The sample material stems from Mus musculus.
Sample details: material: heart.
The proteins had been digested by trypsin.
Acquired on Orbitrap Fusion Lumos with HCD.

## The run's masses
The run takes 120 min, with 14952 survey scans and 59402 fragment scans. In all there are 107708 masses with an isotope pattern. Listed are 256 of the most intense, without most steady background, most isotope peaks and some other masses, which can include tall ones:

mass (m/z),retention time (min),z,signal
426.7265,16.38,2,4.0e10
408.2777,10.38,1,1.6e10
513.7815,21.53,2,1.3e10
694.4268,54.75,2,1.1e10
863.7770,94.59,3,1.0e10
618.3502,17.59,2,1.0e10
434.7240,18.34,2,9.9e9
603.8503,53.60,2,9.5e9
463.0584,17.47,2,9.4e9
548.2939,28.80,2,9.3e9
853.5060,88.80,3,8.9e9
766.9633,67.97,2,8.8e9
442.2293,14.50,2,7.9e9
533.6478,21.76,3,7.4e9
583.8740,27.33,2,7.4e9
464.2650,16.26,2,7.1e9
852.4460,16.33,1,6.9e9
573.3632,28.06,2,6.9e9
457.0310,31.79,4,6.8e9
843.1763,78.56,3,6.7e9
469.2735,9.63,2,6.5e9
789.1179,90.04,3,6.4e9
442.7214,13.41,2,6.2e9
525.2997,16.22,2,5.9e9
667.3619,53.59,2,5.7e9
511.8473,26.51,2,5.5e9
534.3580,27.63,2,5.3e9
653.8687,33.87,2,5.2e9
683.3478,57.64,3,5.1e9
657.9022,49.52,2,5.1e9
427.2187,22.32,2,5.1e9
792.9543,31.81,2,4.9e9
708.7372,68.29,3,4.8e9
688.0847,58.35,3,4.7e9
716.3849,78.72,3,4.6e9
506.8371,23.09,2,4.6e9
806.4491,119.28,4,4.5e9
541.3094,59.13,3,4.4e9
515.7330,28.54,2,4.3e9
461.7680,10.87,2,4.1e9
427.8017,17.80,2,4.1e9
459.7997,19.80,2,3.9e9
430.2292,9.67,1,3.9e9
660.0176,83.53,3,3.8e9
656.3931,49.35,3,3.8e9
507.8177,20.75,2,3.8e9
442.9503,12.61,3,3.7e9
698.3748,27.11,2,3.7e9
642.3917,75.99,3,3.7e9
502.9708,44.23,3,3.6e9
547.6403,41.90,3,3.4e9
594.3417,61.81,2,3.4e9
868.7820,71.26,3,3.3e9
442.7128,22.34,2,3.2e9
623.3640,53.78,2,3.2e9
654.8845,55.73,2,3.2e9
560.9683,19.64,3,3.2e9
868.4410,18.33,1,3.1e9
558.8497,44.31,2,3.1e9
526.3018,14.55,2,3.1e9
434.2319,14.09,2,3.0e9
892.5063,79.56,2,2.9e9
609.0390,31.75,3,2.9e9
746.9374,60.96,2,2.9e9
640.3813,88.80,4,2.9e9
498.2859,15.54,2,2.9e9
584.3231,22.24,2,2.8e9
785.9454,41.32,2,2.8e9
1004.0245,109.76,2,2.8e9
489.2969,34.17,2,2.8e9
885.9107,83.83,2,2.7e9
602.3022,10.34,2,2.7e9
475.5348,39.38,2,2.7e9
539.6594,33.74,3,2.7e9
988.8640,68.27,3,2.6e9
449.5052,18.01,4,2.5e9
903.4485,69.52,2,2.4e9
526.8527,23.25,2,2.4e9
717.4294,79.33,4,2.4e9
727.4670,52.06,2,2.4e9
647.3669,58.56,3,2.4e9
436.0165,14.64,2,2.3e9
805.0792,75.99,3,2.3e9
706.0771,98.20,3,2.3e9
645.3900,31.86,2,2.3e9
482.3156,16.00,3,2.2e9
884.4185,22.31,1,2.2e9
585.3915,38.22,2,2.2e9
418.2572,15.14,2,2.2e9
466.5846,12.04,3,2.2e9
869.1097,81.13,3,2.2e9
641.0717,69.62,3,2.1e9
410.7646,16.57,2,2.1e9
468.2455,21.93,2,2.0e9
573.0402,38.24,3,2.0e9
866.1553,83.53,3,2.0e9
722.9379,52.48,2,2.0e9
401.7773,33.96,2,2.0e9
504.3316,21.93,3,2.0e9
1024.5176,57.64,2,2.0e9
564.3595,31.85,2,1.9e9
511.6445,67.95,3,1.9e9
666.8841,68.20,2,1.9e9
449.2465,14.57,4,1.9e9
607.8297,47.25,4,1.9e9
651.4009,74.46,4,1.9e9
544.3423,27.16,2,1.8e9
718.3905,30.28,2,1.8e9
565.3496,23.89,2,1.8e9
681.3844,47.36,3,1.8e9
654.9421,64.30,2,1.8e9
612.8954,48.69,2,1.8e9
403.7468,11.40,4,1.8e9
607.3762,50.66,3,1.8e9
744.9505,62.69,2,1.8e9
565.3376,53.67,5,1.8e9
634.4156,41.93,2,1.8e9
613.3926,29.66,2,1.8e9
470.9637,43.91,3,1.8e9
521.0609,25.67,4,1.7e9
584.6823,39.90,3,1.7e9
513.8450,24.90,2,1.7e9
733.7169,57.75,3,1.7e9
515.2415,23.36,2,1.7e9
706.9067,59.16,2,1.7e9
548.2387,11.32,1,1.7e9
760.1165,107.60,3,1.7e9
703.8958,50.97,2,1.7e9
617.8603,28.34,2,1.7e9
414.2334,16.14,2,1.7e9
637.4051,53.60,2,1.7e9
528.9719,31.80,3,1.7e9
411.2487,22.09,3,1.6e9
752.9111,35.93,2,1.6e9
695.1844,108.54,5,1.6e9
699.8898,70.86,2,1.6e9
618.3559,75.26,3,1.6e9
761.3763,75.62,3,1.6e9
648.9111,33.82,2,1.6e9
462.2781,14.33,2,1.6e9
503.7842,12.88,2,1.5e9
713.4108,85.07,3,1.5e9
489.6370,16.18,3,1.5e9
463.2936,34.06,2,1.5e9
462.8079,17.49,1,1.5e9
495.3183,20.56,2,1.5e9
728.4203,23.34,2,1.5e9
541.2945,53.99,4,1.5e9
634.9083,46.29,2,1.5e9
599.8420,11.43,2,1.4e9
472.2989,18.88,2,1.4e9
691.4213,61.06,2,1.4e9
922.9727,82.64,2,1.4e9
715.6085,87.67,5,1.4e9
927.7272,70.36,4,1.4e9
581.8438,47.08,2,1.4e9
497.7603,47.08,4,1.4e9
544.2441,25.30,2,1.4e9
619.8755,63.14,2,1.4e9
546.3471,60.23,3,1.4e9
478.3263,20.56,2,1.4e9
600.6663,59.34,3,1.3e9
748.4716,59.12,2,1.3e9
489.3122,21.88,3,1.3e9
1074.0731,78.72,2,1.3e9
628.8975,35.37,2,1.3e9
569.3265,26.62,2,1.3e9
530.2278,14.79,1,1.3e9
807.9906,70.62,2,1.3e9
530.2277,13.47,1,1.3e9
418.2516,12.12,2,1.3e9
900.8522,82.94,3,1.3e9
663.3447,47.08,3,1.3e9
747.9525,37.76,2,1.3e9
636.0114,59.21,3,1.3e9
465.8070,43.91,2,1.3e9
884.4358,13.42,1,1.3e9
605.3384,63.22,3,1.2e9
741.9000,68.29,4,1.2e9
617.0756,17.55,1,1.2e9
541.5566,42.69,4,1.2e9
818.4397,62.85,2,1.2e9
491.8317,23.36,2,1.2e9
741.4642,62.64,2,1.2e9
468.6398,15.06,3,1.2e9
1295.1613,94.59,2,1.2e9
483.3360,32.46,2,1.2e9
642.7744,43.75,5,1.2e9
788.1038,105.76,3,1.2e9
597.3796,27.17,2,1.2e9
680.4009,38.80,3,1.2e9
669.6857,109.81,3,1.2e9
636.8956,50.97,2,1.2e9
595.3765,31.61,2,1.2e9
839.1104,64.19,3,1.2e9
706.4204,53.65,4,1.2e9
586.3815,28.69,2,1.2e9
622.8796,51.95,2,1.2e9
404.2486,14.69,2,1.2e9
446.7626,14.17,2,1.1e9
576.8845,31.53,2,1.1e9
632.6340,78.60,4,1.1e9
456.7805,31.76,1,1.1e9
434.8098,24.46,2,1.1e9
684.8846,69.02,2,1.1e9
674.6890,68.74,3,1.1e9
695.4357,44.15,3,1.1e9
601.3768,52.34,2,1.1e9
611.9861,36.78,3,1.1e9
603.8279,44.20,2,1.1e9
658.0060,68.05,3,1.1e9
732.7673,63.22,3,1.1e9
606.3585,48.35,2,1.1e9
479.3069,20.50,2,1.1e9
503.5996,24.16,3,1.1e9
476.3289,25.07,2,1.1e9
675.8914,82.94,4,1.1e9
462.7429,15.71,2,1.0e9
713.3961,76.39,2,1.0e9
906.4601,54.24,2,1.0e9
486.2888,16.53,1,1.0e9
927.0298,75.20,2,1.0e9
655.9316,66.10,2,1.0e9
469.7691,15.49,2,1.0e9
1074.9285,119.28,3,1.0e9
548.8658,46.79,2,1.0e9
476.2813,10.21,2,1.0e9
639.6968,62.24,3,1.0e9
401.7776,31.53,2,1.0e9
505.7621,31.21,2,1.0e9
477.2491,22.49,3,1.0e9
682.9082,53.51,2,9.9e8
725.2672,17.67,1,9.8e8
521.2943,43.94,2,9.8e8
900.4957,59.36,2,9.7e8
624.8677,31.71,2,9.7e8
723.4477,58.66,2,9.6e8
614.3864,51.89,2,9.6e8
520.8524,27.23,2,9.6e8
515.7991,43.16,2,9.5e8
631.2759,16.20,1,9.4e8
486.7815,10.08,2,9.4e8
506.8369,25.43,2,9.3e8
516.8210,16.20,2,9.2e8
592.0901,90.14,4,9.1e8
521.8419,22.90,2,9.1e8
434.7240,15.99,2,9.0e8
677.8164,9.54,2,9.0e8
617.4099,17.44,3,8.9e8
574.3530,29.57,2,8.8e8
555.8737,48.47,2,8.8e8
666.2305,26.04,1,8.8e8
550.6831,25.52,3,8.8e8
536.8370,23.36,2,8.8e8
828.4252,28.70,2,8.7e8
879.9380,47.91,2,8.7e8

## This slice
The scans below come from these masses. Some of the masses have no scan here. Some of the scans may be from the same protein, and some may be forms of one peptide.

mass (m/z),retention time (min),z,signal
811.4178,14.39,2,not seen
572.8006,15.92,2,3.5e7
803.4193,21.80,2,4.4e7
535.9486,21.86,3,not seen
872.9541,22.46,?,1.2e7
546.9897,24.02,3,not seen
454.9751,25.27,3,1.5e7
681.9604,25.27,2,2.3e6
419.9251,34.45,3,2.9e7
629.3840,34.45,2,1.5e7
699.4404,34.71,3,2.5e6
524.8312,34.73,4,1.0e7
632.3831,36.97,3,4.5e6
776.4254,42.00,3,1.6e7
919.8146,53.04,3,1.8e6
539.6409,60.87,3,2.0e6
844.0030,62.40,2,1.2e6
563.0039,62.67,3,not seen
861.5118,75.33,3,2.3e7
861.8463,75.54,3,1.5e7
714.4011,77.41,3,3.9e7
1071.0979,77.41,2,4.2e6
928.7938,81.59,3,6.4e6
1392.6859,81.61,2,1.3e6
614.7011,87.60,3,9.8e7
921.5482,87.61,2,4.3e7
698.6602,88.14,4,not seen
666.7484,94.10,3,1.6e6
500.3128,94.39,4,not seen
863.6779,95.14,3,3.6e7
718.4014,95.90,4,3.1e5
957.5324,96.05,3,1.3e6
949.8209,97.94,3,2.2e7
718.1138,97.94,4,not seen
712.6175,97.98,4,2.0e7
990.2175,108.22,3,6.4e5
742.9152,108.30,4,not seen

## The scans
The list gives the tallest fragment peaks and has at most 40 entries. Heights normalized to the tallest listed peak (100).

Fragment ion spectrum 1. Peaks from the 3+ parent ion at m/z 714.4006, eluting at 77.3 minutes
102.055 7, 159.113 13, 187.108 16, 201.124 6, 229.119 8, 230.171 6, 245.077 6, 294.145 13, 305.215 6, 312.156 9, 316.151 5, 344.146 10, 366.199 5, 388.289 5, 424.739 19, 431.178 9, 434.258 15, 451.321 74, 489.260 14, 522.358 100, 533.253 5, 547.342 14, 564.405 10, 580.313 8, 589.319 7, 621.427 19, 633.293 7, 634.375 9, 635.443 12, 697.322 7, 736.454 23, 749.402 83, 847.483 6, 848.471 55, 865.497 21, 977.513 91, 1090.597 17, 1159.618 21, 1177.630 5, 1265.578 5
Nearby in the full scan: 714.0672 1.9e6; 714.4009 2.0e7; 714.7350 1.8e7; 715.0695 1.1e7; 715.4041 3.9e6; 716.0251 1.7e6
Top hit: [+304.2071]-EISDVEISVEDVAK[+304.2071], probability 99%
Labelled peaks: 102.055 -> immonium E | 159.113 -> int(SV-CO) | 187.108 -> int(SV) | 201.124 -> int(IS) | 229.119 -> int(VE) | 245.077 -> int(ED) | 305.215 -> tag ion | 316.151 -> int(ISD) | 344.146 -> int(DVE) | 424.739 -> y5-NH3^2+ | 431.178 -> int(SDVE) | 434.258 -> b1 | 451.321 -> y1 | 522.358 -> y2 | 547.342 -> b2 | 621.427 -> y3 | 634.375 -> b3 | 736.454 -> y4 | 749.402 -> b4 | 847.483 -> y5-H2O | 848.471 -> b5 | 865.497 -> y5 | 977.513 -> b6 | 1090.597 -> b7 | 1159.618 -> b8-H2O | 1177.630 -> b8

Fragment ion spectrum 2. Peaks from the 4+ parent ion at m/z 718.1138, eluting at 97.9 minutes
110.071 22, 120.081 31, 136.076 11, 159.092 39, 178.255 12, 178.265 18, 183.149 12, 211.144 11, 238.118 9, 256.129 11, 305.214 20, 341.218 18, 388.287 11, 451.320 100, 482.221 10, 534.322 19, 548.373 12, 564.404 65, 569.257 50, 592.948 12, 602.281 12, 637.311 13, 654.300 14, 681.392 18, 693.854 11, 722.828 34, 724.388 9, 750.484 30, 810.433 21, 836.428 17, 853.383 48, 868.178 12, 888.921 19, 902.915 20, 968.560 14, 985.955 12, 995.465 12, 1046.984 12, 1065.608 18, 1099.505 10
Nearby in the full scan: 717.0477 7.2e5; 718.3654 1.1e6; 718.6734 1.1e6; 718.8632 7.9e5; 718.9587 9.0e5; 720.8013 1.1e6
Top hit: no confident match

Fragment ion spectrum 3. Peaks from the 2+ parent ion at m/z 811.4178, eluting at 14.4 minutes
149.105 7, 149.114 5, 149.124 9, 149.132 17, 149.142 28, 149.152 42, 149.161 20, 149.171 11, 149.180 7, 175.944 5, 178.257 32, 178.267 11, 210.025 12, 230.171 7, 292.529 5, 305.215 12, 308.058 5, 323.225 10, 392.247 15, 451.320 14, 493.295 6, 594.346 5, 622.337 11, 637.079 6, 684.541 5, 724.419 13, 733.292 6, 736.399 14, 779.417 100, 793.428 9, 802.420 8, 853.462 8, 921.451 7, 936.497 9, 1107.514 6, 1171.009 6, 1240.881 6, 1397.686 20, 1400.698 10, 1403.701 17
Top hit: [+304.2071]-STEM[+15.9949]ESGEK[+304.2071], probability 90%
Labelled peaks: 305.215 -> tag ion | 392.247 -> b1 | 451.320 -> y1 | 493.295 -> b2 | 594.346 -> a3 | 622.337 -> b3 | 724.419 -> y4 | 779.417 -> parent-CH4SO^2+ | 853.462 -> y5 | 921.451 -> b6-CH4SO | 936.497 -> y6-CH4SO | 1107.514 -> b8-CH4SO

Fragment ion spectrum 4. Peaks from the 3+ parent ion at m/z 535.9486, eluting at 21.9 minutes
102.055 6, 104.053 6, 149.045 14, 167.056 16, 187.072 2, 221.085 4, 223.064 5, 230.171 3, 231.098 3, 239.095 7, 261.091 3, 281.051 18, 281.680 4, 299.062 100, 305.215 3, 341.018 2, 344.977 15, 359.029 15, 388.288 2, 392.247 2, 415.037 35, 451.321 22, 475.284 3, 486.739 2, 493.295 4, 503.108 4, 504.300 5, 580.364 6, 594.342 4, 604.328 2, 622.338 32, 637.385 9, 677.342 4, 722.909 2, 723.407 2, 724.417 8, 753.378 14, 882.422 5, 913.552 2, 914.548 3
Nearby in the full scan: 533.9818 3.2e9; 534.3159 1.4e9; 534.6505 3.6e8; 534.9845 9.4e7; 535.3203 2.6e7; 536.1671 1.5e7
Relative to scan 3, this peptide measures about 16.00 Da lighter. Shared peaks include that scan's b1, b2, b3, y1 and y4.
Top hit: [+304.2071]-STEMESGEK[+304.2071], probability 99%
Labelled peaks: 102.055 -> immonium E | 104.053 -> immonium M | 281.680 -> y2-H2O^2+ | 305.215 -> tag ion | 392.247 -> b1 | 451.321 -> y1 | 475.284 -> b2-H2O | 493.295 -> b2 | 580.364 -> y2 | 594.342 -> a3 | 604.328 -> b3-H2O | 622.338 -> b3 | 637.385 -> y3 | 724.417 -> y4 | 753.378 -> b4 | 882.422 -> b5

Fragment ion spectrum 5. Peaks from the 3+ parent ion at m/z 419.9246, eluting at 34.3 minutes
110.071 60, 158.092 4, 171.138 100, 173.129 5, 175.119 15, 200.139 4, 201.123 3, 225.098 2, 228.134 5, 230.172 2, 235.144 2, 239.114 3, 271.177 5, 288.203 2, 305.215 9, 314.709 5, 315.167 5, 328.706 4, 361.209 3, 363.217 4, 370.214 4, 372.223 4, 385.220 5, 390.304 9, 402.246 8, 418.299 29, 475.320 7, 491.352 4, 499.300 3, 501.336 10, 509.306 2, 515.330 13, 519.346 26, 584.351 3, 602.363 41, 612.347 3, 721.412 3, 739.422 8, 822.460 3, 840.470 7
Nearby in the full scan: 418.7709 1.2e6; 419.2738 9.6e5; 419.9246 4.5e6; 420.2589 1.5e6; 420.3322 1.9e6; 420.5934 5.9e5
Top hit: [+304.2071]-LTHSLNIR, probability 99%
Labelled peaks: 110.071 -> immonium H | 158.092 -> y1-NH3 | 173.129 -> int(SL-CO) | 175.119 -> y1 | 200.139 -> int(LN-CO) | 201.123 -> int(SL) | 225.098 -> int(HS) | 228.134 -> int(LN) | 239.114 -> int(TH) | 271.177 -> y2-NH3 | 288.203 -> y2 | 305.215 -> tag ion | 315.167 -> int(SLN) | 328.706 -> b3^2+ | 361.209 -> y6-H2O^2+ | 363.217 -> b4-H2O^2+ | 370.214 -> y6^2+ | 372.223 -> b4^2+ | 385.220 -> y3-NH3 | 390.304 -> a1 | 402.246 -> y3 | 418.299 -> b1 | 491.352 -> a2 | 501.336 -> b2-H2O | 515.330 -> y4 | 519.346 -> b2 | 584.351 -> y5-H2O | 602.363 -> y5 | 721.412 -> y6-H2O | 739.422 -> y6 | 822.460 -> y7-H2O | 840.470 -> y7

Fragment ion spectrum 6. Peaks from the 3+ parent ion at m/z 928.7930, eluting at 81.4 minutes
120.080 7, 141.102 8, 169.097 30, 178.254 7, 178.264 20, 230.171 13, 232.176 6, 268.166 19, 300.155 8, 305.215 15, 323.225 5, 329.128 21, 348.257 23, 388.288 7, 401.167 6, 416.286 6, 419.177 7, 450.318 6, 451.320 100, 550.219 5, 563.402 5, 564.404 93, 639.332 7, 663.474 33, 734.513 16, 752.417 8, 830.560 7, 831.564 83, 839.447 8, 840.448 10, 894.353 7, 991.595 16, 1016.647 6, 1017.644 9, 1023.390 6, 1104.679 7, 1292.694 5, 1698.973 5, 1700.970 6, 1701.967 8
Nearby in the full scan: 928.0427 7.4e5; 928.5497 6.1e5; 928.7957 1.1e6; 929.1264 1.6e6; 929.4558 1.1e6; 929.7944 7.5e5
Top hit: TSTEMSQEEAEGTLADLC[+57.0215]PAVLK[+304.2071], probability 99%
Labelled peaks: 141.102 -> int(PA-CO) | 169.097 -> int(PA) | 268.166 -> int(PAV) | 300.155 -> int(LAD) | 305.215 -> tag ion | 329.128 -> int(C[+57.0215]PA) | 401.167 -> b4-H2O | 416.286 -> y5^2+ | 419.177 -> b4 | 451.320 -> y1 | 550.219 -> b5 | 564.404 -> y2 | 663.474 -> y3 | 734.513 -> y4 | 831.564 -> y5 | 894.353 -> b8 | 991.595 -> y6 | 1023.390 -> b9 | 1104.679 -> y7

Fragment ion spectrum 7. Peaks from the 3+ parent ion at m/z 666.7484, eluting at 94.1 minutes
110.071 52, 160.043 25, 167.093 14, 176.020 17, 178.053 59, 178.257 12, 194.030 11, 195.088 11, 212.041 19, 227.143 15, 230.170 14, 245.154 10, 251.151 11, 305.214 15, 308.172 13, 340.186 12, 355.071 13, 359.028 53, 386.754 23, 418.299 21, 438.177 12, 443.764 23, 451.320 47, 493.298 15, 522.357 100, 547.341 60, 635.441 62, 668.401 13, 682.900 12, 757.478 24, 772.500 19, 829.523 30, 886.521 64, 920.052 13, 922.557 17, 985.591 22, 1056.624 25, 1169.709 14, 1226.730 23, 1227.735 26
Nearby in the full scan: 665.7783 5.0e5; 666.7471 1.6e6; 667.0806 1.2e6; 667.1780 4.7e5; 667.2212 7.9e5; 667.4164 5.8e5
Top hit: [+304.2071]-IEPLEVALGHLAK[+304.2071], probability 99%
Labelled peaks: 110.071 -> immonium H | 167.093 -> int(GH-CO) | 195.088 -> int(GH) | 251.151 -> int(HL) | 305.214 -> tag ion | 308.172 -> int(LGH) | 340.186 -> int(EPL) | 386.754 -> y4^2+ | 418.299 -> b1 | 451.320 -> y1 | 522.357 -> y2 | 547.341 -> b2 | 635.441 -> y3 | 757.478 -> b4 | 772.500 -> y4 | 829.523 -> y5 | 886.521 -> b5 | 985.591 -> b6 | 1056.624 -> b7 | 1169.709 -> b8 | 1226.730 -> b9 | 1227.735 -> b9 iso1

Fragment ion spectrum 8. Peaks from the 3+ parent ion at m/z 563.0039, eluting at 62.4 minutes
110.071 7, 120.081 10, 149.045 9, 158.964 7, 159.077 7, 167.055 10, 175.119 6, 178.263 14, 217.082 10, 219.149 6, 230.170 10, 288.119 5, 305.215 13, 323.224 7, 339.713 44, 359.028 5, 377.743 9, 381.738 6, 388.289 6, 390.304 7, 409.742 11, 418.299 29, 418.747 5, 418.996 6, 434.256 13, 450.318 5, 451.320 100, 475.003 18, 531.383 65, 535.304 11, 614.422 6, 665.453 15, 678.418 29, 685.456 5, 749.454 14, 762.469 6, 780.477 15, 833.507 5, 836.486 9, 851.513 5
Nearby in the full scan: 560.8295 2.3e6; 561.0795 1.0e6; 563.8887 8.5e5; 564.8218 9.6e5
Top hit: [+304.2071]-ILM[+15.9949]ASADTLK[+304.2071], probability 99%
Labelled peaks: 159.077 -> int(AS) | 217.082 -> int(DT) | 288.119 -> int(ADT) | 305.215 -> tag ion | 381.738 -> y4-H2O^2+ | 390.304 -> a1 | 418.299 -> b1 | 451.320 -> y1 | 531.383 -> b2 | 614.422 -> b3-CH4SO | 665.453 -> y3 | 678.418 -> b3 | 685.456 -> b4-CH4SO | 749.454 -> b4 | 762.469 -> y4-H2O | 780.477 -> y4 | 833.507 -> y5-H2O | 836.486 -> b5 | 851.513 -> y5

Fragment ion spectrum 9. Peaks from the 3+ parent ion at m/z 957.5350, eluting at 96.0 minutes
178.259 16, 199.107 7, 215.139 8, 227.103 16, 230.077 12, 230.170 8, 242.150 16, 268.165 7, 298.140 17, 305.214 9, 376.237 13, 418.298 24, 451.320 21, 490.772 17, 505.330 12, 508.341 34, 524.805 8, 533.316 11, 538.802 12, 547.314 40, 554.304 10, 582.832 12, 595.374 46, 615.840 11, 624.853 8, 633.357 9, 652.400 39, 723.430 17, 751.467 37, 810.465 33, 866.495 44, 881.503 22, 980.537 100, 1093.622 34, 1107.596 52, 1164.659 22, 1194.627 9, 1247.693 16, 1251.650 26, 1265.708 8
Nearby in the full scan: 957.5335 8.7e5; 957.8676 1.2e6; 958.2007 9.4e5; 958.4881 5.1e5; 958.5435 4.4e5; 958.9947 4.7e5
Top hit: [+304.2071]-ISFVDNIATLQLGSPEASQSGK[+304.2071], probability 99%
Labelled peaks: 199.107 -> int(PE-CO) | 215.139 -> int(TL) | 227.103 -> int(PE) | 230.077 -> int(DN) | 242.150 -> int(LQ) | 298.140 -> int(PEA) | 305.214 -> tag ion | 418.298 -> b1 | 451.320 -> y1 | 505.330 -> b2 | 508.341 -> y2 | 554.304 -> y8^2+ | 595.374 -> y3 | 652.400 -> b3 | 723.430 -> y4 | 751.467 -> b4 | 810.465 -> y5 | 866.495 -> b5 | 881.503 -> y6 | 980.537 -> b6 | 1093.622 -> b7 | 1107.596 -> y8 | 1164.659 -> b8 | 1194.627 -> y9 | 1247.693 -> b9-H2O | 1251.650 -> y10 | 1265.708 -> b9

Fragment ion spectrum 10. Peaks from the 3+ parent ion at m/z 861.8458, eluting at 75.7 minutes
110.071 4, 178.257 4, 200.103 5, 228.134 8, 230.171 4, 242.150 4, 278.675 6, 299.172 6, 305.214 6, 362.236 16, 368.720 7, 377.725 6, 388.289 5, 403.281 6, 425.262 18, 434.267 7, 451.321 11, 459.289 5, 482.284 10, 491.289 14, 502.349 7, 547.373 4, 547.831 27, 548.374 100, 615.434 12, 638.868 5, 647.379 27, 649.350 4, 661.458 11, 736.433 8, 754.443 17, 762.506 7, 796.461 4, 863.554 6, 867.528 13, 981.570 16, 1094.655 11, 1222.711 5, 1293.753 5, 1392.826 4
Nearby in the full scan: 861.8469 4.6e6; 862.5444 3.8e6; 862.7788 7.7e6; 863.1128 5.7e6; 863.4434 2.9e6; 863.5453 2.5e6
Top hit: [+304.2071]-GPPPTLNLQAVQAQTTLPK[+304.2071] with an M+1 precursor, probability 99%
Labelled peaks: 200.103 -> int(QA) | 228.134 -> int(LN) | 242.150 -> int(LQ) | 299.172 -> int(QAV) | 305.214 -> tag ion | 362.236 -> b1 | 451.321 -> y1 | 459.289 -> b2 | 548.374 -> y2 | 661.458 -> y3 | 736.433 -> b5-H2O | 754.443 -> b5 | 762.506 -> y4 | 863.554 -> y5 | 867.528 -> b6 | 981.570 -> b7 | 1094.655 -> b8 | 1222.711 -> b9 | 1293.753 -> b10 | 1392.826 -> b11

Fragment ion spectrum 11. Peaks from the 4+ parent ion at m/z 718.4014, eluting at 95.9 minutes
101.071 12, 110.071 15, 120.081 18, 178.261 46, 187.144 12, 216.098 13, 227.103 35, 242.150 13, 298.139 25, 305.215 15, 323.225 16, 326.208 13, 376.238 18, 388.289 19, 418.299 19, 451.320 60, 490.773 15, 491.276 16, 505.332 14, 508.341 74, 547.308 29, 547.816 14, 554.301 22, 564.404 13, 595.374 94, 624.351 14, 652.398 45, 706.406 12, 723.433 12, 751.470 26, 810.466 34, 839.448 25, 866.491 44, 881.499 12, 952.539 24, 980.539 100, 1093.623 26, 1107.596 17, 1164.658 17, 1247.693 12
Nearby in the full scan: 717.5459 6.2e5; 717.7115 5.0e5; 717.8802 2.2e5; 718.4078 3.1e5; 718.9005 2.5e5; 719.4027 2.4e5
The same neutral mass as scan 9, in a different charge state and at about the same time. Recurring here: that scan's y1, y2, y3, y4, y5, y6, y8 and y8^2+.
Top hit: [+304.2071]-ISFVDNIATLQLGSPEASQSGK[+304.2071], probability 99%
Labelled peaks: 101.071 -> immonium Q | 120.081 -> immonium F | 216.098 -> int(SQ) | 227.103 -> int(PE) | 242.150 -> int(LQ) | 298.139 -> int(PEA) | 305.215 -> tag ion | 418.299 -> b1 | 451.320 -> y1 | 505.332 -> b2 | 508.341 -> y2 | 554.301 -> y8^2+ | 595.374 -> y3 | 652.398 -> b3 | 706.406 -> y4-NH3 | 723.433 -> y4 | 751.470 -> b4 | 810.466 -> y5 | 866.491 -> b5 | 881.499 -> y6 | 952.539 -> a6 | 980.539 -> b6 | 1093.623 -> b7 | 1107.596 -> y8 | 1164.658 -> b8 | 1247.693 -> b9-H2O

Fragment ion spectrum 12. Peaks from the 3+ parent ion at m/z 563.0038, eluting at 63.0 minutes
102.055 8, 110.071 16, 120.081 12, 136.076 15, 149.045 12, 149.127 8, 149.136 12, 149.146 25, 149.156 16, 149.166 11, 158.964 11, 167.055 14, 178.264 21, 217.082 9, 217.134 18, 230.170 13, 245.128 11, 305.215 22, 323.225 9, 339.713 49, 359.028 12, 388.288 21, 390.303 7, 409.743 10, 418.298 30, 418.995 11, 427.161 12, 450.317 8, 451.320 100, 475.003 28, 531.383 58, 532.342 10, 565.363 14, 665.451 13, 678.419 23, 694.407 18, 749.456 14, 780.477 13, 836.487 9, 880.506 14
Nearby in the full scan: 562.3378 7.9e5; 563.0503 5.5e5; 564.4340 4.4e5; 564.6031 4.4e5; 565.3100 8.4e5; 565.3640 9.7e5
Same precursor as scan 8. Shared peaks include scan 8's b1, b2, b3, b4, b5, y1, y3 and y4.
Top hit: [+304.2071]-ILM[+15.9949]ASADTLK[+304.2071], probability 99%
Labelled peaks: 305.215 -> tag ion | 390.303 -> a1 | 418.298 -> b1 | 451.320 -> y1 | 531.383 -> b2 | 665.451 -> y3 | 678.419 -> b3 | 749.456 -> b4 | 780.477 -> y4 | 836.487 -> b5

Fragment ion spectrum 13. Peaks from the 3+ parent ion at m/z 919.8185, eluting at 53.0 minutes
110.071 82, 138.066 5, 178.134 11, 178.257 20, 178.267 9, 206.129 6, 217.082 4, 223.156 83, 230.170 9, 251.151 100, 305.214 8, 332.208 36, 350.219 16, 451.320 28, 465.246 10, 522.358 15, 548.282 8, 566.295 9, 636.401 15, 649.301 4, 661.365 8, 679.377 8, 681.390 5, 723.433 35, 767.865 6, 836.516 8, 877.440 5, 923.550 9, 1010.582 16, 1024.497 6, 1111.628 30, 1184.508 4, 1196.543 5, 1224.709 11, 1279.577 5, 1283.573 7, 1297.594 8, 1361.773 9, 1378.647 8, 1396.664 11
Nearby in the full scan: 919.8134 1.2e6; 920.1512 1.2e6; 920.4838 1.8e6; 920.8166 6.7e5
Top hit: HLVDTISEEGDTVHLTSSISNAK[+304.2071], probability 99%
Labelled peaks: 110.071 -> immonium H | 217.082 -> int(DT) | 223.156 -> a2 | 251.151 -> b2 | 305.214 -> tag ion | 332.208 -> b3-H2O | 350.219 -> b3 | 451.320 -> y1 | 465.246 -> b4 | 522.358 -> y2 | 548.282 -> b5-H2O | 566.295 -> b5 | 636.401 -> y3 | 649.301 -> b12^2+ | 661.365 -> b6-H2O | 679.377 -> b6 | 681.390 -> y10^2+ | 723.433 -> y4 | 836.516 -> y5 | 877.440 -> b8-H2O | 923.550 -> y6 | 1010.582 -> y7 | 1024.497 -> b9 | 1111.628 -> y8 | 1196.543 -> b11 | 1224.709 -> y9 | 1279.577 -> b12-H2O | 1297.594 -> b12 | 1361.773 -> y10 | 1378.647 -> b13-H2O | 1396.664 -> b13

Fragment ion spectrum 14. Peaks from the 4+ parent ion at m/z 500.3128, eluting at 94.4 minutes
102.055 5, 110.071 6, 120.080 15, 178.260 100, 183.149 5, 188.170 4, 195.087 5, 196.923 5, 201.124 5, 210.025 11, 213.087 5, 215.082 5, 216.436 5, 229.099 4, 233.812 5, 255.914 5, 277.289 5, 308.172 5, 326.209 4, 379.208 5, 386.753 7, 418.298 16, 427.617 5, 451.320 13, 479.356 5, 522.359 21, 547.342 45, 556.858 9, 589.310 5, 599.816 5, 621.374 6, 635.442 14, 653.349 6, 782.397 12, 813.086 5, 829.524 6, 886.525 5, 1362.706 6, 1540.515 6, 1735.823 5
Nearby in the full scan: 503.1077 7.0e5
Same neutral mass as scan 7, at another charge and at about the same time. Recurring here: scan 7's b1, b2, b5, y1, y2, y3, y4^2+ and y5.
Top hit: [+304.2071]-IEPLEVALGHLAK[+304.2071], probability 99%
Labelled peaks: 102.055 -> immonium E | 110.071 -> immonium H | 308.172 -> int(LGH) | 379.208 -> int(ALGH) | 386.753 -> y4^2+ | 418.298 -> b1 | 451.320 -> y1 | 522.359 -> y2 | 547.342 -> b2 | 556.858 -> y8^2+ | 621.374 -> y9^2+ | 635.442 -> y3 | 829.524 -> y5 | 886.525 -> b5

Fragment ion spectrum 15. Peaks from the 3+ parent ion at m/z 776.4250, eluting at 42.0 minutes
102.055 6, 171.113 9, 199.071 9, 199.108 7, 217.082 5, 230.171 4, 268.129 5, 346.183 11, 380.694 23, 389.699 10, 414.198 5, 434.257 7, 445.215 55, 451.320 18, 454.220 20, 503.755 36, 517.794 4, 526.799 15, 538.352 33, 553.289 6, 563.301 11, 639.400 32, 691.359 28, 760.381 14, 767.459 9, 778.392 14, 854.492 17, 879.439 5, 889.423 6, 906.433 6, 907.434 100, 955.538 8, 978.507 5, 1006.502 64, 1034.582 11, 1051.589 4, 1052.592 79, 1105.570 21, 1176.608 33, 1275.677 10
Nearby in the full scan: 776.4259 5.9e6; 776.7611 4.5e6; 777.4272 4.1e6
Top hit: [+304.2071]-EEQSEVVAVPTSQTSK[+304.2071], probability 99%
Labelled peaks: 102.055 -> immonium E | 171.113 -> int(VA) | 199.071 -> int(SE-H2O) | 199.108 -> int(PT) | 217.082 -> int(SE) | 414.198 -> int(PTSQ) | 434.257 -> b1 | 451.320 -> y1 | 517.794 -> y7-H2O^2+ | 526.799 -> y7^2+ | 538.352 -> y2 | 563.301 -> b2 | 639.400 -> y3 | 691.359 -> b3 | 760.381 -> b4-H2O | 767.459 -> y4 | 778.392 -> b4 | 854.492 -> y5 | 879.439 -> a5 | 889.423 -> b5-H2O | 907.434 -> b5 | 955.538 -> y6 | 978.507 -> a6 | 1006.502 -> b6 | 1034.582 -> y7-H2O | 1052.592 -> y7 | 1105.570 -> b7 | 1176.608 -> b8 | 1275.677 -> b9

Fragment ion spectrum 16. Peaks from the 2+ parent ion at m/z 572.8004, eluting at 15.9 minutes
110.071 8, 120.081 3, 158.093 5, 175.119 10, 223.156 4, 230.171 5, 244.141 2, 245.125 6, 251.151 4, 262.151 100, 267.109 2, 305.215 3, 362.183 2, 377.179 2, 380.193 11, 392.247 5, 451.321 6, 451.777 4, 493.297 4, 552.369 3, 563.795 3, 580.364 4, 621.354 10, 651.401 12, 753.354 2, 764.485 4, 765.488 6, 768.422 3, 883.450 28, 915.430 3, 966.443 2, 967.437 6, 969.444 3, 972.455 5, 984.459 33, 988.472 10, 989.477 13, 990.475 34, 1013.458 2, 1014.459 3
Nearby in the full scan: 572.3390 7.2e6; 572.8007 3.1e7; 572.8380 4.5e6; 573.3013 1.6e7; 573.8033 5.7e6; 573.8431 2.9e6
Top hit: [+304.2071]-STQFDSR, probability 99%
Labelled peaks: 120.081 -> immonium F | 158.093 -> y1-NH3 | 175.119 -> y1 | 244.141 -> y2-H2O | 245.125 -> y2-NH3 | 262.151 -> y2 | 305.215 -> tag ion | 377.179 -> y3 | 392.247 -> b1 | 493.297 -> b2 | 563.795 -> parent-H2O^2+ | 621.354 -> b3 | 753.354 -> y6 | 768.422 -> b4 | 883.450 -> b5

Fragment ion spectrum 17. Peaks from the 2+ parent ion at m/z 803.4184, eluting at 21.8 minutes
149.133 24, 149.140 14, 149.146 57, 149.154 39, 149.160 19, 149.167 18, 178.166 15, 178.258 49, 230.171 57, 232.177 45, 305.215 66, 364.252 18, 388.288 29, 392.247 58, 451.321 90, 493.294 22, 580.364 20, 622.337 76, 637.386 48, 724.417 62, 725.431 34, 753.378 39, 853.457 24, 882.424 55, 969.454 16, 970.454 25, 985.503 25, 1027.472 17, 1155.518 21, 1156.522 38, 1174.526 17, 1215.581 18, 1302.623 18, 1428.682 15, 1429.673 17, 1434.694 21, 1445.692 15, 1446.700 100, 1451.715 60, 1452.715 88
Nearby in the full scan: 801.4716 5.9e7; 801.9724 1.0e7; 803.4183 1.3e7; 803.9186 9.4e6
The same neutral mass as scan 4, at another charge and at about the same time. Shared peaks include scan 4's b2, b3, b4, b5, y1, y2, y3 and y4.
Top hit: [+304.2071]-STEMESGEK[+304.2071], probability 99%
Labelled peaks: 305.215 -> tag ion | 364.252 -> a1 | 392.247 -> b1 | 451.321 -> y1 | 493.294 -> b2 | 580.364 -> y2 | 622.337 -> b3 | 637.386 -> y3 | 724.417 -> y4 | 753.378 -> b4 | 853.457 -> y5 | 882.424 -> b5 | 969.454 -> b6 | 1155.518 -> b8

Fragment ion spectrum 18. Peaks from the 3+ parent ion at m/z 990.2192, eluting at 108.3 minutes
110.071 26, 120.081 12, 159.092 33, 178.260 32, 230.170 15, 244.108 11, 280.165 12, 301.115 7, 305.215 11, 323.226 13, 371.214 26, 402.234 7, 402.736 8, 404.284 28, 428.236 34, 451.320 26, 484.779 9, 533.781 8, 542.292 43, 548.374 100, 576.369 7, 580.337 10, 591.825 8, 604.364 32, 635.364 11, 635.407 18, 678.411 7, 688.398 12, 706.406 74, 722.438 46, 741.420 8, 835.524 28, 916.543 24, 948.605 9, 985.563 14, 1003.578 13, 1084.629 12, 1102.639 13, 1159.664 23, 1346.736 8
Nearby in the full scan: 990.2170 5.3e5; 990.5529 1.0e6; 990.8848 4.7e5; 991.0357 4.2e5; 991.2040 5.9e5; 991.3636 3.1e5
Top hit: [+304.2071]-VSGSAPISVGWFLDGNEIISSPK[+304.2071], probability 99%
Labelled peaks: 120.081 -> immonium F | 159.092 -> immonium W | 244.108 -> int(GW) | 301.115 -> int(GNE) | 305.215 -> tag ion | 404.284 -> b1 | 451.320 -> y1 | 548.374 -> y2 | 635.364 -> b4 | 635.407 -> y3 | 678.411 -> a5 | 688.398 -> b5-H2O | 706.406 -> b5 | 722.438 -> y4 | 835.524 -> y5 | 916.543 -> b7 | 948.605 -> y6 | 985.563 -> b8-H2O | 1003.578 -> b8 | 1084.629 -> b9-H2O | 1102.639 -> b9 | 1159.664 -> b10

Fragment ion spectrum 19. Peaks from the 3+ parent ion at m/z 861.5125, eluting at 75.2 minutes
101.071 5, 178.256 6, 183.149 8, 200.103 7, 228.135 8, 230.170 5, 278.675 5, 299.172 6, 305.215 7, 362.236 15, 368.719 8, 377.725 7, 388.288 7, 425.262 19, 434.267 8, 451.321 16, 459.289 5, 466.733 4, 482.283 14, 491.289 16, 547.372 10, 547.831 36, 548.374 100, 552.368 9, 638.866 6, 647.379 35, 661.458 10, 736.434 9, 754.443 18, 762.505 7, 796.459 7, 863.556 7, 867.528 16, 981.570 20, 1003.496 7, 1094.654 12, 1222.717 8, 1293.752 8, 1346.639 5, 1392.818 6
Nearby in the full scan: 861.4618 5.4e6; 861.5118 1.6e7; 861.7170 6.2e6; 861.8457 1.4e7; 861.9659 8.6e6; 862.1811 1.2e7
Top hit: [+304.2071]-GPPPTLNLQAVQAQTTLPK[+304.2071], probability 99%
Labelled peaks: 101.071 -> immonium Q | 200.103 -> int(QA) | 228.135 -> int(LN) | 299.172 -> int(QAV) | 305.215 -> tag ion | 362.236 -> b1 | 451.321 -> y1 | 459.289 -> b2 | 548.374 -> y2 | 661.458 -> y3 | 736.434 -> b5-H2O | 754.443 -> b5 | 762.505 -> y4 | 863.556 -> y5 | 867.528 -> b6 | 981.570 -> b7 | 1094.654 -> b8 | 1222.717 -> b9 | 1293.752 -> b10 | 1392.818 -> b11

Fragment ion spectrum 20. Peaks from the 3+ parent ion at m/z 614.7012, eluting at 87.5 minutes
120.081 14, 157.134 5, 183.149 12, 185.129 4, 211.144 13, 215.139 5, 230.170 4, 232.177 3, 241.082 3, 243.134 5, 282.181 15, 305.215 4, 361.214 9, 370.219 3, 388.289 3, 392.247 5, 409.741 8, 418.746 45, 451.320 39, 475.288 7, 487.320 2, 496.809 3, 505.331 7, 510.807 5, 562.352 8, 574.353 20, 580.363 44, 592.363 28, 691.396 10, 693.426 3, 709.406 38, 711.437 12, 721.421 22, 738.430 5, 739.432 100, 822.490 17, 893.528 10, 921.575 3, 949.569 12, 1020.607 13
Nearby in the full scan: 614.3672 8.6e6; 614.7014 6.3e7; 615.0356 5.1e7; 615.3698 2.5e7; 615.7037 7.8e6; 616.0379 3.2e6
Top hit: [+304.2071]-SLSFPLALEEK[+304.2071], probability 99%
Labelled peaks: 120.081 -> immonium F | 157.134 -> int(LA-CO) | 183.149 -> int(PL-CO) | 185.129 -> int(LA) | 211.144 -> int(PL) | 215.139 -> int(LE-CO) | 243.134 -> int(LE) | 282.181 -> int(PLA) | 305.215 -> tag ion | 392.247 -> b1 | 451.320 -> y1 | 487.320 -> b2-H2O | 505.331 -> b2 | 562.352 -> y2-H2O | 574.353 -> b3-H2O | 580.363 -> y2 | 592.363 -> b3 | 691.396 -> y3-H2O | 709.406 -> y3 | 711.437 -> a4 | 721.421 -> b4-H2O | 739.432 -> b4 | 822.490 -> y4 | 893.528 -> y5 | 921.575 -> a6 | 949.569 -> b6 | 1020.607 -> b7

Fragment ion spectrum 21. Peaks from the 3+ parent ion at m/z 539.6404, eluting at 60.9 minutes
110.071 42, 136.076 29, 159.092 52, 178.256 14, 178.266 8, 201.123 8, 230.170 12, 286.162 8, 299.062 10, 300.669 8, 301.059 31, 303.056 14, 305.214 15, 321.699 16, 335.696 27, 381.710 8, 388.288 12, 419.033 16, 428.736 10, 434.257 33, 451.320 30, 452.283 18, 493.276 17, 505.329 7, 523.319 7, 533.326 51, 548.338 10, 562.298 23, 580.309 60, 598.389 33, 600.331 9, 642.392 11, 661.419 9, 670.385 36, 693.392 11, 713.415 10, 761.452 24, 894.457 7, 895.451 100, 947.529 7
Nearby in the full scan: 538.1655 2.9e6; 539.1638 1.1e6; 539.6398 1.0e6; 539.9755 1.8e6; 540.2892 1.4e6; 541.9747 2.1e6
Top hit: [+304.2071]-EVHWYFK[+304.2071], probability 99%
Labelled peaks: 110.071 -> immonium H | 136.076 -> immonium Y | 159.092 -> immonium W | 305.214 -> tag ion | 335.696 -> b3^2+ | 428.736 -> b4^2+ | 434.257 -> b1 | 451.320 -> y1 | 505.329 -> a2 | 533.326 -> b2 | 598.389 -> y2 | 642.392 -> a3 | 670.385 -> b3 | 761.452 -> y3 | 947.529 -> y4

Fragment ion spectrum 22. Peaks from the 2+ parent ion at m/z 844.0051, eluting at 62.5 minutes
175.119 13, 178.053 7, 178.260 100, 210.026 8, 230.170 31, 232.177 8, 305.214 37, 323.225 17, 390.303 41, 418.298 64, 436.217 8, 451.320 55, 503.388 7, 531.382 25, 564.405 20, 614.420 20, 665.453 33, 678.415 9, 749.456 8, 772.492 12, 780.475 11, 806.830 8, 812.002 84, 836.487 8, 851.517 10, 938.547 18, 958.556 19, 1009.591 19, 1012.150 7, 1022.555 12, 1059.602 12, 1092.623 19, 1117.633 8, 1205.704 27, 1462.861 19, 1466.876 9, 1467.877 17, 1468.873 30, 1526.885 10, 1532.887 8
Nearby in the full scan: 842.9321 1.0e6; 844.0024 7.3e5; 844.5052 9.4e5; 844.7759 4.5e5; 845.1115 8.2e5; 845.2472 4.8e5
The same neutral mass as scan 8, in a different charge state and at about the same time. The peaks in common include scan 8's b2, b3, b4, b5, y1, y3, y4 and y5.
Top hit: [+304.2071]-ILM[+15.9949]ASADTLK[+304.2071], probability 99%
Labelled peaks: 305.214 -> tag ion | 390.303 -> a1 | 418.298 -> b1 | 451.320 -> y1 | 503.388 -> a2 | 531.382 -> b2 | 564.405 -> y2 | 614.420 -> b3-CH4SO | 665.453 -> y3 | 678.415 -> b3 | 749.456 -> b4 | 772.492 -> b5-CH4SO | 780.475 -> y4 | 812.002 -> parent-CH4SO^2+ | 836.487 -> b5 | 851.517 -> y5 | 938.547 -> y6 | 958.556 -> b7-CH4SO | 1009.591 -> y7 | 1022.555 -> b7 | 1059.602 -> b8-CH4SO | 1092.623 -> y8-CH4SO | 1205.704 -> y9-CH4SO

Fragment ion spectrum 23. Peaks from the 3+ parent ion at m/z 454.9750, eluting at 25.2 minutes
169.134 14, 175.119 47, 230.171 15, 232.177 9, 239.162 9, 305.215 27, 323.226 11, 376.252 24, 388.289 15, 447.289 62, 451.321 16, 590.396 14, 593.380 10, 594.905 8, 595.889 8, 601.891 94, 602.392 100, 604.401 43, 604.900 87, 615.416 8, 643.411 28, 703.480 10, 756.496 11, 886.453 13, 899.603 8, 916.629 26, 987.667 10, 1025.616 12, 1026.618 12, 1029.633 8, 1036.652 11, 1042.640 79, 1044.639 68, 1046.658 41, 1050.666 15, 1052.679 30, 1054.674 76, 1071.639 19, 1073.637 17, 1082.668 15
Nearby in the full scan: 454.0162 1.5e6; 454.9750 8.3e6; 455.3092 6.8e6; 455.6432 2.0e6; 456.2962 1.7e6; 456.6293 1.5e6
Top hit: [+304.2071]-AAPVIK[+304.2071]R, probability 99%
Labelled peaks: 175.119 -> y1 | 305.215 -> tag ion | 376.252 -> b1 | 447.289 -> b2 | 590.396 -> y2-NH3 | 594.905 -> b6^2+ | 615.416 -> a4 | 643.411 -> b4 | 703.480 -> y3-NH3 | 756.496 -> b5 | 899.603 -> y5-NH3 | 916.629 -> y5 | 987.667 -> y6

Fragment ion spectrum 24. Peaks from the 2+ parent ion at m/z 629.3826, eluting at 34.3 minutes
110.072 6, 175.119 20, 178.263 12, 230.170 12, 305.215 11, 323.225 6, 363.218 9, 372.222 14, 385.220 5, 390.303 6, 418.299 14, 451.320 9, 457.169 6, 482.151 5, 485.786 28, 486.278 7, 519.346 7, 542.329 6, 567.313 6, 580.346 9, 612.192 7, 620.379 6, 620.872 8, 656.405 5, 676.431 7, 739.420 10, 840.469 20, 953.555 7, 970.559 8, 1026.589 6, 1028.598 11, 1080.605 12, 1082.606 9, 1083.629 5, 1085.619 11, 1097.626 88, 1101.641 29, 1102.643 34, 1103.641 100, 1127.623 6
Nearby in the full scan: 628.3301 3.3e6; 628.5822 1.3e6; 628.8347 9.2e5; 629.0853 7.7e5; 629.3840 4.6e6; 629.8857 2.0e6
The same neutral mass as scan 5, at another charge and at about the same time. Recurring here: that scan's b1, b2, b4^2+, y1, y6 and y7.
Top hit: [+304.2071]-LTHSLNIR, probability 99%
Labelled peaks: 110.072 -> immonium H | 175.119 -> y1 | 305.215 -> tag ion | 363.218 -> b4-H2O^2+ | 372.222 -> b4^2+ | 385.220 -> y3-NH3 | 390.303 -> a1 | 418.299 -> b1 | 485.786 -> b6^2+ | 519.346 -> b2 | 542.329 -> b7^2+ | 620.379 -> parent-H2O^2+ | 620.872 -> parent-NH3^2+ | 656.405 -> b3 | 739.420 -> y6 | 840.469 -> y7 | 970.559 -> b6

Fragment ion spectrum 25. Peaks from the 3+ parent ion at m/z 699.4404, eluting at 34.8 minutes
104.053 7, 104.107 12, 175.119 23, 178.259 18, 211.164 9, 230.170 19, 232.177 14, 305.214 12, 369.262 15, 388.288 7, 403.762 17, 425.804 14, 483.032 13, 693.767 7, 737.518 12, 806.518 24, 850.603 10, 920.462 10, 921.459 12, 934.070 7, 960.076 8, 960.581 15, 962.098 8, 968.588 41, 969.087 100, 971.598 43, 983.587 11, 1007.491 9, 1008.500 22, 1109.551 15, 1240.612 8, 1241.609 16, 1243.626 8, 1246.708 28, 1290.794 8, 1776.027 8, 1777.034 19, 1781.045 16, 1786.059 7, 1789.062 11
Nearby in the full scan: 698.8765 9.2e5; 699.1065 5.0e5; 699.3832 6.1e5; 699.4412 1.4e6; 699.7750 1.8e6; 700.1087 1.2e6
Top hit: [+304.2071]-K[+304.2071]IPEVDK[+304.2071]AQR, probability 90%
Labelled peaks: 175.119 -> y1 | 305.214 -> tag ion | 369.262 -> b1^2+ | 403.762 -> y4^2+ | 425.804 -> b2^2+ | 693.767 -> parent-NH3^3+ | 737.518 -> b1 | 806.518 -> y4 | 850.603 -> b2 | 1246.708 -> y8 | 1290.794 -> b6

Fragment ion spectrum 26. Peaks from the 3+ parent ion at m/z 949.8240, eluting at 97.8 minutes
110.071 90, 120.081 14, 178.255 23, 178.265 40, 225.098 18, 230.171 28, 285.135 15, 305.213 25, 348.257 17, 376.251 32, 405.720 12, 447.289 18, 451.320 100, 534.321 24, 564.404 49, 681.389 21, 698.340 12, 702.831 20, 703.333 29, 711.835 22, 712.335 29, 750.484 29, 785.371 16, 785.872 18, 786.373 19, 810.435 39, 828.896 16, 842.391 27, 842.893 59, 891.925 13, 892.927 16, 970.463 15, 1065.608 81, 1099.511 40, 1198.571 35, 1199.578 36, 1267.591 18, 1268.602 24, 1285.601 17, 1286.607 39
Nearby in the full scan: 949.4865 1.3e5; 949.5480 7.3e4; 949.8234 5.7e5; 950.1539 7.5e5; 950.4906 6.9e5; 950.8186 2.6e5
Top hit: [+304.2071]-AASFEC[+57.0215]EVSHFNVPSMWLK[+304.2071], probability 99%
Labelled peaks: 110.071 -> immonium H | 120.081 -> immonium F | 225.098 -> int(SH) | 285.135 -> int(HF) | 305.213 -> tag ion | 348.257 -> a1 | 376.251 -> b1 | 447.289 -> b2 | 451.320 -> y1 | 534.321 -> b3 | 564.404 -> y2 | 681.389 -> b4 | 702.831 -> b10-H2O^2+ | 703.333 -> b10-H2O^2+ iso1 | 711.835 -> b10^2+ | 712.335 -> b10^2+ iso1 | 750.484 -> y3 | 785.371 -> b11^2+ | 785.872 -> b11^2+ iso1 | 786.373 -> b11^2+ iso2 | 810.435 -> b5 | 842.391 -> b12^2+ | 891.925 -> b13^2+ | 970.463 -> b6 | 1065.608 -> y6 | 1099.511 -> b7 | 1198.571 -> b8 | 1199.578 -> b8 iso1 | 1267.591 -> b9-H2O | 1268.602 -> b9-H2O iso1 | 1285.601 -> b9

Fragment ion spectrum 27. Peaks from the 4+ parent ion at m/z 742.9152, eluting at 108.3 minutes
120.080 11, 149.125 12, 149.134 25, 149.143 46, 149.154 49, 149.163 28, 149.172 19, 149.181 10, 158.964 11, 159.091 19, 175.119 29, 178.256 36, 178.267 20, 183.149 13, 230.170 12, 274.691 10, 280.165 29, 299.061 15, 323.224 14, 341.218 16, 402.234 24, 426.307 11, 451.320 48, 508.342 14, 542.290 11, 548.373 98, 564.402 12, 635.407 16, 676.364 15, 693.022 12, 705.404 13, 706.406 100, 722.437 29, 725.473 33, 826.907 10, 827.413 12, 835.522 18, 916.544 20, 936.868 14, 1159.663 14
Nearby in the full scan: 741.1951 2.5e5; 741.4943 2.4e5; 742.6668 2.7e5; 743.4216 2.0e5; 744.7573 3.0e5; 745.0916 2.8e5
The same neutral mass as scan 18, at another charge and at about the same time. Recurring here: that scan's b5, b7, b10, y1, y2, y3, y4 and y5.
Top hit: [+304.2071]-VSGSAPISVGWFLDGNEIISSPK[+304.2071], probability 90%
Labelled peaks: 120.080 -> immonium F | 159.091 -> immonium W | 274.691 -> y2^2+ | 451.320 -> y1 | 548.373 -> y2 | 635.407 -> y3 | 705.404 -> y4-NH3 | 706.406 -> b5 | 722.437 -> y4 | 835.522 -> y5 | 916.544 -> b7 | 1159.663 -> b10

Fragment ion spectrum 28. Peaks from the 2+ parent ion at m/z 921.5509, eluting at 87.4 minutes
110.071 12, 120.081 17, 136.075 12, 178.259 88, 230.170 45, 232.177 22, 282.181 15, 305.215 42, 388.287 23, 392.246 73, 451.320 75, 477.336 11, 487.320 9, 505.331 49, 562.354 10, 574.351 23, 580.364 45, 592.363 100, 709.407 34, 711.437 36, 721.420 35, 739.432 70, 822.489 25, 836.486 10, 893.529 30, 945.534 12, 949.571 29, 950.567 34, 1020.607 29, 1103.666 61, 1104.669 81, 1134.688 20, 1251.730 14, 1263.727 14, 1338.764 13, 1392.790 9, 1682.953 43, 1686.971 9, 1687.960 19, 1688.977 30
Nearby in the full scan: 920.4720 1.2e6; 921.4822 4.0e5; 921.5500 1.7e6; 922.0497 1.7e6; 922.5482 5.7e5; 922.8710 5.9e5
Same neutral mass as scan 20, in a different charge state and at about the same time. Recurring here: scan 20's b4, b6, b7, y1, y2, y3, y4 and y5.
Top hit: [+304.2071]-SLSFPLALEEK[+304.2071], probability 99%
Labelled peaks: 120.081 -> immonium F | 282.181 -> int(PLA) | 305.215 -> tag ion | 392.246 -> b1 | 451.320 -> y1 | 477.336 -> a2 | 487.320 -> b2-H2O | 505.331 -> b2 | 562.354 -> y2-H2O | 574.351 -> b3-H2O | 580.364 -> y2 | 592.363 -> b3 | 709.407 -> y3 | 711.437 -> a4 | 721.420 -> b4-H2O | 739.432 -> b4 | 822.489 -> y4 | 836.486 -> b5 | 893.529 -> y5 | 949.571 -> b6 | 1020.607 -> b7 | 1103.666 -> y7 | 1104.669 -> y7 iso1

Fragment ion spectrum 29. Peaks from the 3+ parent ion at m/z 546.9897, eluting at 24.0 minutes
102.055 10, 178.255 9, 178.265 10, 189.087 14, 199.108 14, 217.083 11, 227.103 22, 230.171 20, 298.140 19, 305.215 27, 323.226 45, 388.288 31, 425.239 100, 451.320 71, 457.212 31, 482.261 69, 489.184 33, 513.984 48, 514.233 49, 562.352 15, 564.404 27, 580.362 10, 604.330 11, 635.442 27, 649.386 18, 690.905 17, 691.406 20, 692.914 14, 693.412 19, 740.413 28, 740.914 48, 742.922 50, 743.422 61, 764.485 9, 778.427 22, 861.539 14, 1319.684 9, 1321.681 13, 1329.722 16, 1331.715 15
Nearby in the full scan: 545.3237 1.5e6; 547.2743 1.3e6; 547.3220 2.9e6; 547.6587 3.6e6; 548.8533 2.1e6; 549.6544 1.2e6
Top hit: SEK[+304.2071]EPEAIK[+304.2071], probability 99%
Labelled peaks: 102.055 -> immonium E | 189.087 -> a2 | 217.083 -> b2 | 305.215 -> tag ion | 451.320 -> y1 | 564.404 -> y2 | 635.442 -> y3 | 649.386 -> b3 | 764.485 -> y4 | 778.427 -> b4 | 861.539 -> y5

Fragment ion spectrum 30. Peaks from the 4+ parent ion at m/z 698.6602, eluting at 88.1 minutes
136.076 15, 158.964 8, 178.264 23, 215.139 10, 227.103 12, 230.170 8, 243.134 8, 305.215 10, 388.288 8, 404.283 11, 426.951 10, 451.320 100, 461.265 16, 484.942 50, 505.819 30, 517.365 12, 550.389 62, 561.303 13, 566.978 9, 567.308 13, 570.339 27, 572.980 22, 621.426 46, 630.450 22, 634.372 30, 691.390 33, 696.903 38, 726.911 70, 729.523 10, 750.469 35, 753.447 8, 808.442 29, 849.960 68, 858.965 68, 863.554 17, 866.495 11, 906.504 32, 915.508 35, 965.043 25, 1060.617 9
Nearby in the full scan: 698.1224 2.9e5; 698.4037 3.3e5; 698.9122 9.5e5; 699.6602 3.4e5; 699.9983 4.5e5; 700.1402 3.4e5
Top hit: [+304.2071]-C[+57.0215]LK[+304.2071]EQNAYTLVIEAVK[+304.2071], probability 99%
Labelled peaks: 136.076 -> immonium Y | 215.139 -> int(TL) | 243.134 -> int(IE) | 305.215 -> tag ion | 451.320 -> y1 | 505.819 -> b3^2+ | 550.389 -> y2 | 570.339 -> b4^2+ | 621.426 -> y3 | 634.372 -> b5^2+ | 691.390 -> b6^2+ | 726.911 -> b7^2+ | 750.469 -> y4 | 808.442 -> b8^2+ | 849.960 -> b9-H2O^2+ | 858.965 -> b9^2+ | 863.554 -> y5 | 906.504 -> b10-H2O^2+ | 915.508 -> b10^2+ | 965.043 -> b11^2+

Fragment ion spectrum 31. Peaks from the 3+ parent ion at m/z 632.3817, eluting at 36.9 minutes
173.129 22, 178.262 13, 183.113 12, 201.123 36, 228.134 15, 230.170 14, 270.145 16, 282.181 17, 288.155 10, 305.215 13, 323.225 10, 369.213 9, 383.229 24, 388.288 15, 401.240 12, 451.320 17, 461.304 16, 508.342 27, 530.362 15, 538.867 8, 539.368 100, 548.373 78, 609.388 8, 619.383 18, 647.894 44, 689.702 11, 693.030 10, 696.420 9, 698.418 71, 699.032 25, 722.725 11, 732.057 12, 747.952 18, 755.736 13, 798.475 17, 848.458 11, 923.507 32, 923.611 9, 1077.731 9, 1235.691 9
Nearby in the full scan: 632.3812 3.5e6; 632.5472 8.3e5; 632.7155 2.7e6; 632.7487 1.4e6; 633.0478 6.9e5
Top hit: LSVTVTGC[+57.0215]PK[+304.2071]PK[+304.2071], probability 99%
Labelled peaks: 173.129 -> a2 | 183.113 -> b2-H2O | 201.123 -> b2 | 270.145 -> int(SVT-H2O) | 282.181 -> b3-H2O | 288.155 -> int(SVT) | 305.215 -> tag ion | 383.229 -> b4-H2O | 401.240 -> b4 | 451.320 -> y1 | 530.362 -> y2-H2O | 539.368 -> y4^2+ | 548.373 -> y2 | 619.383 -> y5^2+ | 647.894 -> y6^2+ | 698.418 -> y7^2+ | 747.952 -> y8^2+ | 798.475 -> y9^2+ | 1077.731 -> y4

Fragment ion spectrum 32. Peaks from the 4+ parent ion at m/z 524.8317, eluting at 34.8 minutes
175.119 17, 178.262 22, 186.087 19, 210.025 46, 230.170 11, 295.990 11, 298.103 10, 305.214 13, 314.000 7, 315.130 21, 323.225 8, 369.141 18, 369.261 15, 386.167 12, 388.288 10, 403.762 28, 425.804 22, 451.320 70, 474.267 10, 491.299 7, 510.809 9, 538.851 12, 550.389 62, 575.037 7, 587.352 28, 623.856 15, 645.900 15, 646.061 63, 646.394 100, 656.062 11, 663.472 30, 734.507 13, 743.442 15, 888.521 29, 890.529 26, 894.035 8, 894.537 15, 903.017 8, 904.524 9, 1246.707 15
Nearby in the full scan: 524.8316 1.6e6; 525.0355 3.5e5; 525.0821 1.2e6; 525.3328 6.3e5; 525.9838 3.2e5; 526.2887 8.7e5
The same neutral mass as scan 25, in a different charge state and at about the same time. Shared peaks include that scan's b1^2+, b2^2+, y1, y4^2+ and y8.
Top hit: [+304.2071]-K[+304.2071]IPEVDK[+304.2071]AQR, probability 99%
Labelled peaks: 175.119 -> y1 | 305.214 -> tag ion | 369.261 -> b1^2+ | 403.762 -> y4^2+ | 425.804 -> b2^2+ | 510.809 -> y6^2+ | 538.851 -> b4^2+ | 575.037 -> b7^3+ | 623.856 -> y8^2+ | 645.900 -> b6^2+ | 904.524 -> y5-NH3 | 1246.707 -> y8

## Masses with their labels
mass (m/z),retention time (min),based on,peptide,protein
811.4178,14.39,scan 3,[+304.2071]-STEM[+15.9949]ESGEK[+304.2071],Ttn
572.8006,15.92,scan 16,[+304.2071]-STQFDSR,Ttn
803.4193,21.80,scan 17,[+304.2071]-STEMESGEK[+304.2071],Ttn
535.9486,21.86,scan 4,[+304.2071]-STEMESGEK[+304.2071],Ttn
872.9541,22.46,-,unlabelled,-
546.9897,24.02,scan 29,SEK[+304.2071]EPEAIK[+304.2071],Ttn
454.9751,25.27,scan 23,[+304.2071]-AAPVIK[+304.2071]R,Ttn
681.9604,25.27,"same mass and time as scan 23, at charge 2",[+304.2071]-AAPVIK[+304.2071]R,Ttn
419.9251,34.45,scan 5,[+304.2071]-LTHSLNIR,Ttn
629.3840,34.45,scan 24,[+304.2071]-LTHSLNIR,Ttn
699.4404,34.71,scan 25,[+304.2071]-K[+304.2071]IPEVDK[+304.2071]AQR,Ttn
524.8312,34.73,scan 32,[+304.2071]-K[+304.2071]IPEVDK[+304.2071]AQR,Ttn
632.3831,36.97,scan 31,LSVTVTGC[+57.0215]PK[+304.2071]PK[+304.2071],Ttn
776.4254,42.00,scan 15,[+304.2071]-EEQSEVVAVPTSQTSK[+304.2071],Ttn
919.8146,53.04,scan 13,HLVDTISEEGDTVHLTSSISNAK[+304.2071],Ttn
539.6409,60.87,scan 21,[+304.2071]-EVHWYFK[+304.2071],Ttn
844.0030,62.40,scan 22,[+304.2071]-ILM[+15.9949]ASADTLK[+304.2071],Ttn
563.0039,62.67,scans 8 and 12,[+304.2071]-ILM[+15.9949]ASADTLK[+304.2071],Ttn
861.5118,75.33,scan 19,[+304.2071]-GPPPTLNLQAVQAQTTLPK[+304.2071],Ttn
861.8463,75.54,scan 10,[+304.2071]-GPPPTLNLQAVQAQTTLPK[+304.2071] with an M+1 precursor,Ttn
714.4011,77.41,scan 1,[+304.2071]-EISDVEISVEDVAK[+304.2071],Ttn
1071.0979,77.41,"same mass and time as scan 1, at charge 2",[+304.2071]-EISDVEISVEDVAK[+304.2071],Ttn
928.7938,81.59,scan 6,TSTEMSQEEAEGTLADLC[+57.0215]PAVLK[+304.2071],Ttn
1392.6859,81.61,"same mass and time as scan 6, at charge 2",TSTEMSQEEAEGTLADLC[+57.0215]PAVLK[+304.2071],Ttn
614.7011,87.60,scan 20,[+304.2071]-SLSFPLALEEK[+304.2071],Ttn
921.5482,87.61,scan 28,[+304.2071]-SLSFPLALEEK[+304.2071],Ttn
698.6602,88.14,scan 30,[+304.2071]-C[+57.0215]LK[+304.2071]EQNAYTLVIEAVK[+304.2071],Ttn
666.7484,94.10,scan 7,[+304.2071]-IEPLEVALGHLAK[+304.2071],Ttn
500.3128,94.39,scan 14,[+304.2071]-IEPLEVALGHLAK[+304.2071],Ttn
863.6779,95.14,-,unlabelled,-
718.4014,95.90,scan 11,[+304.2071]-ISFVDNIATLQLGSPEASQSGK[+304.2071],Ttn
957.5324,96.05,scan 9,[+304.2071]-ISFVDNIATLQLGSPEASQSGK[+304.2071],Ttn
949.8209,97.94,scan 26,[+304.2071]-AASFEC[+57.0215]EVSHFNVPSMWLK[+304.2071],Ttn
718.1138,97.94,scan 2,unlabelled,-
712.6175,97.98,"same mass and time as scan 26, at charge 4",[+304.2071]-AASFEC[+57.0215]EVSHFNVPSMWLK[+304.2071],Ttn
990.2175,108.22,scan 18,[+304.2071]-VSGSAPISVGWFLDGNEIISSPK[+304.2071],Ttn
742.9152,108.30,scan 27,[+304.2071]-VSGSAPISVGWFLDGNEIISSPK[+304.2071],Ttn

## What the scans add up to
- Scans 1, 3, 4, 5, 6, 7, 8, 9, 10, 11, 12, 13, 14, 15, 16, 17, 18, 19, 20, 21, 22, 23, 24, 25, 26, 27, 28, 29, 30, 31 and 32: 20 peptides of Titin (Ttn, A2ASS6). These scans cover residues 2904-2922, 3027-3034, 3497-3503, 3514-3539, 3605-3613, 3829-3847, 3915-3924, 3967-3976, 3991-4001, 4007-4031, 4233-4285, 4297-4312, 4342-4348, 4350-4362, 7488-7509 and 7652-7674 of its 35213 residues.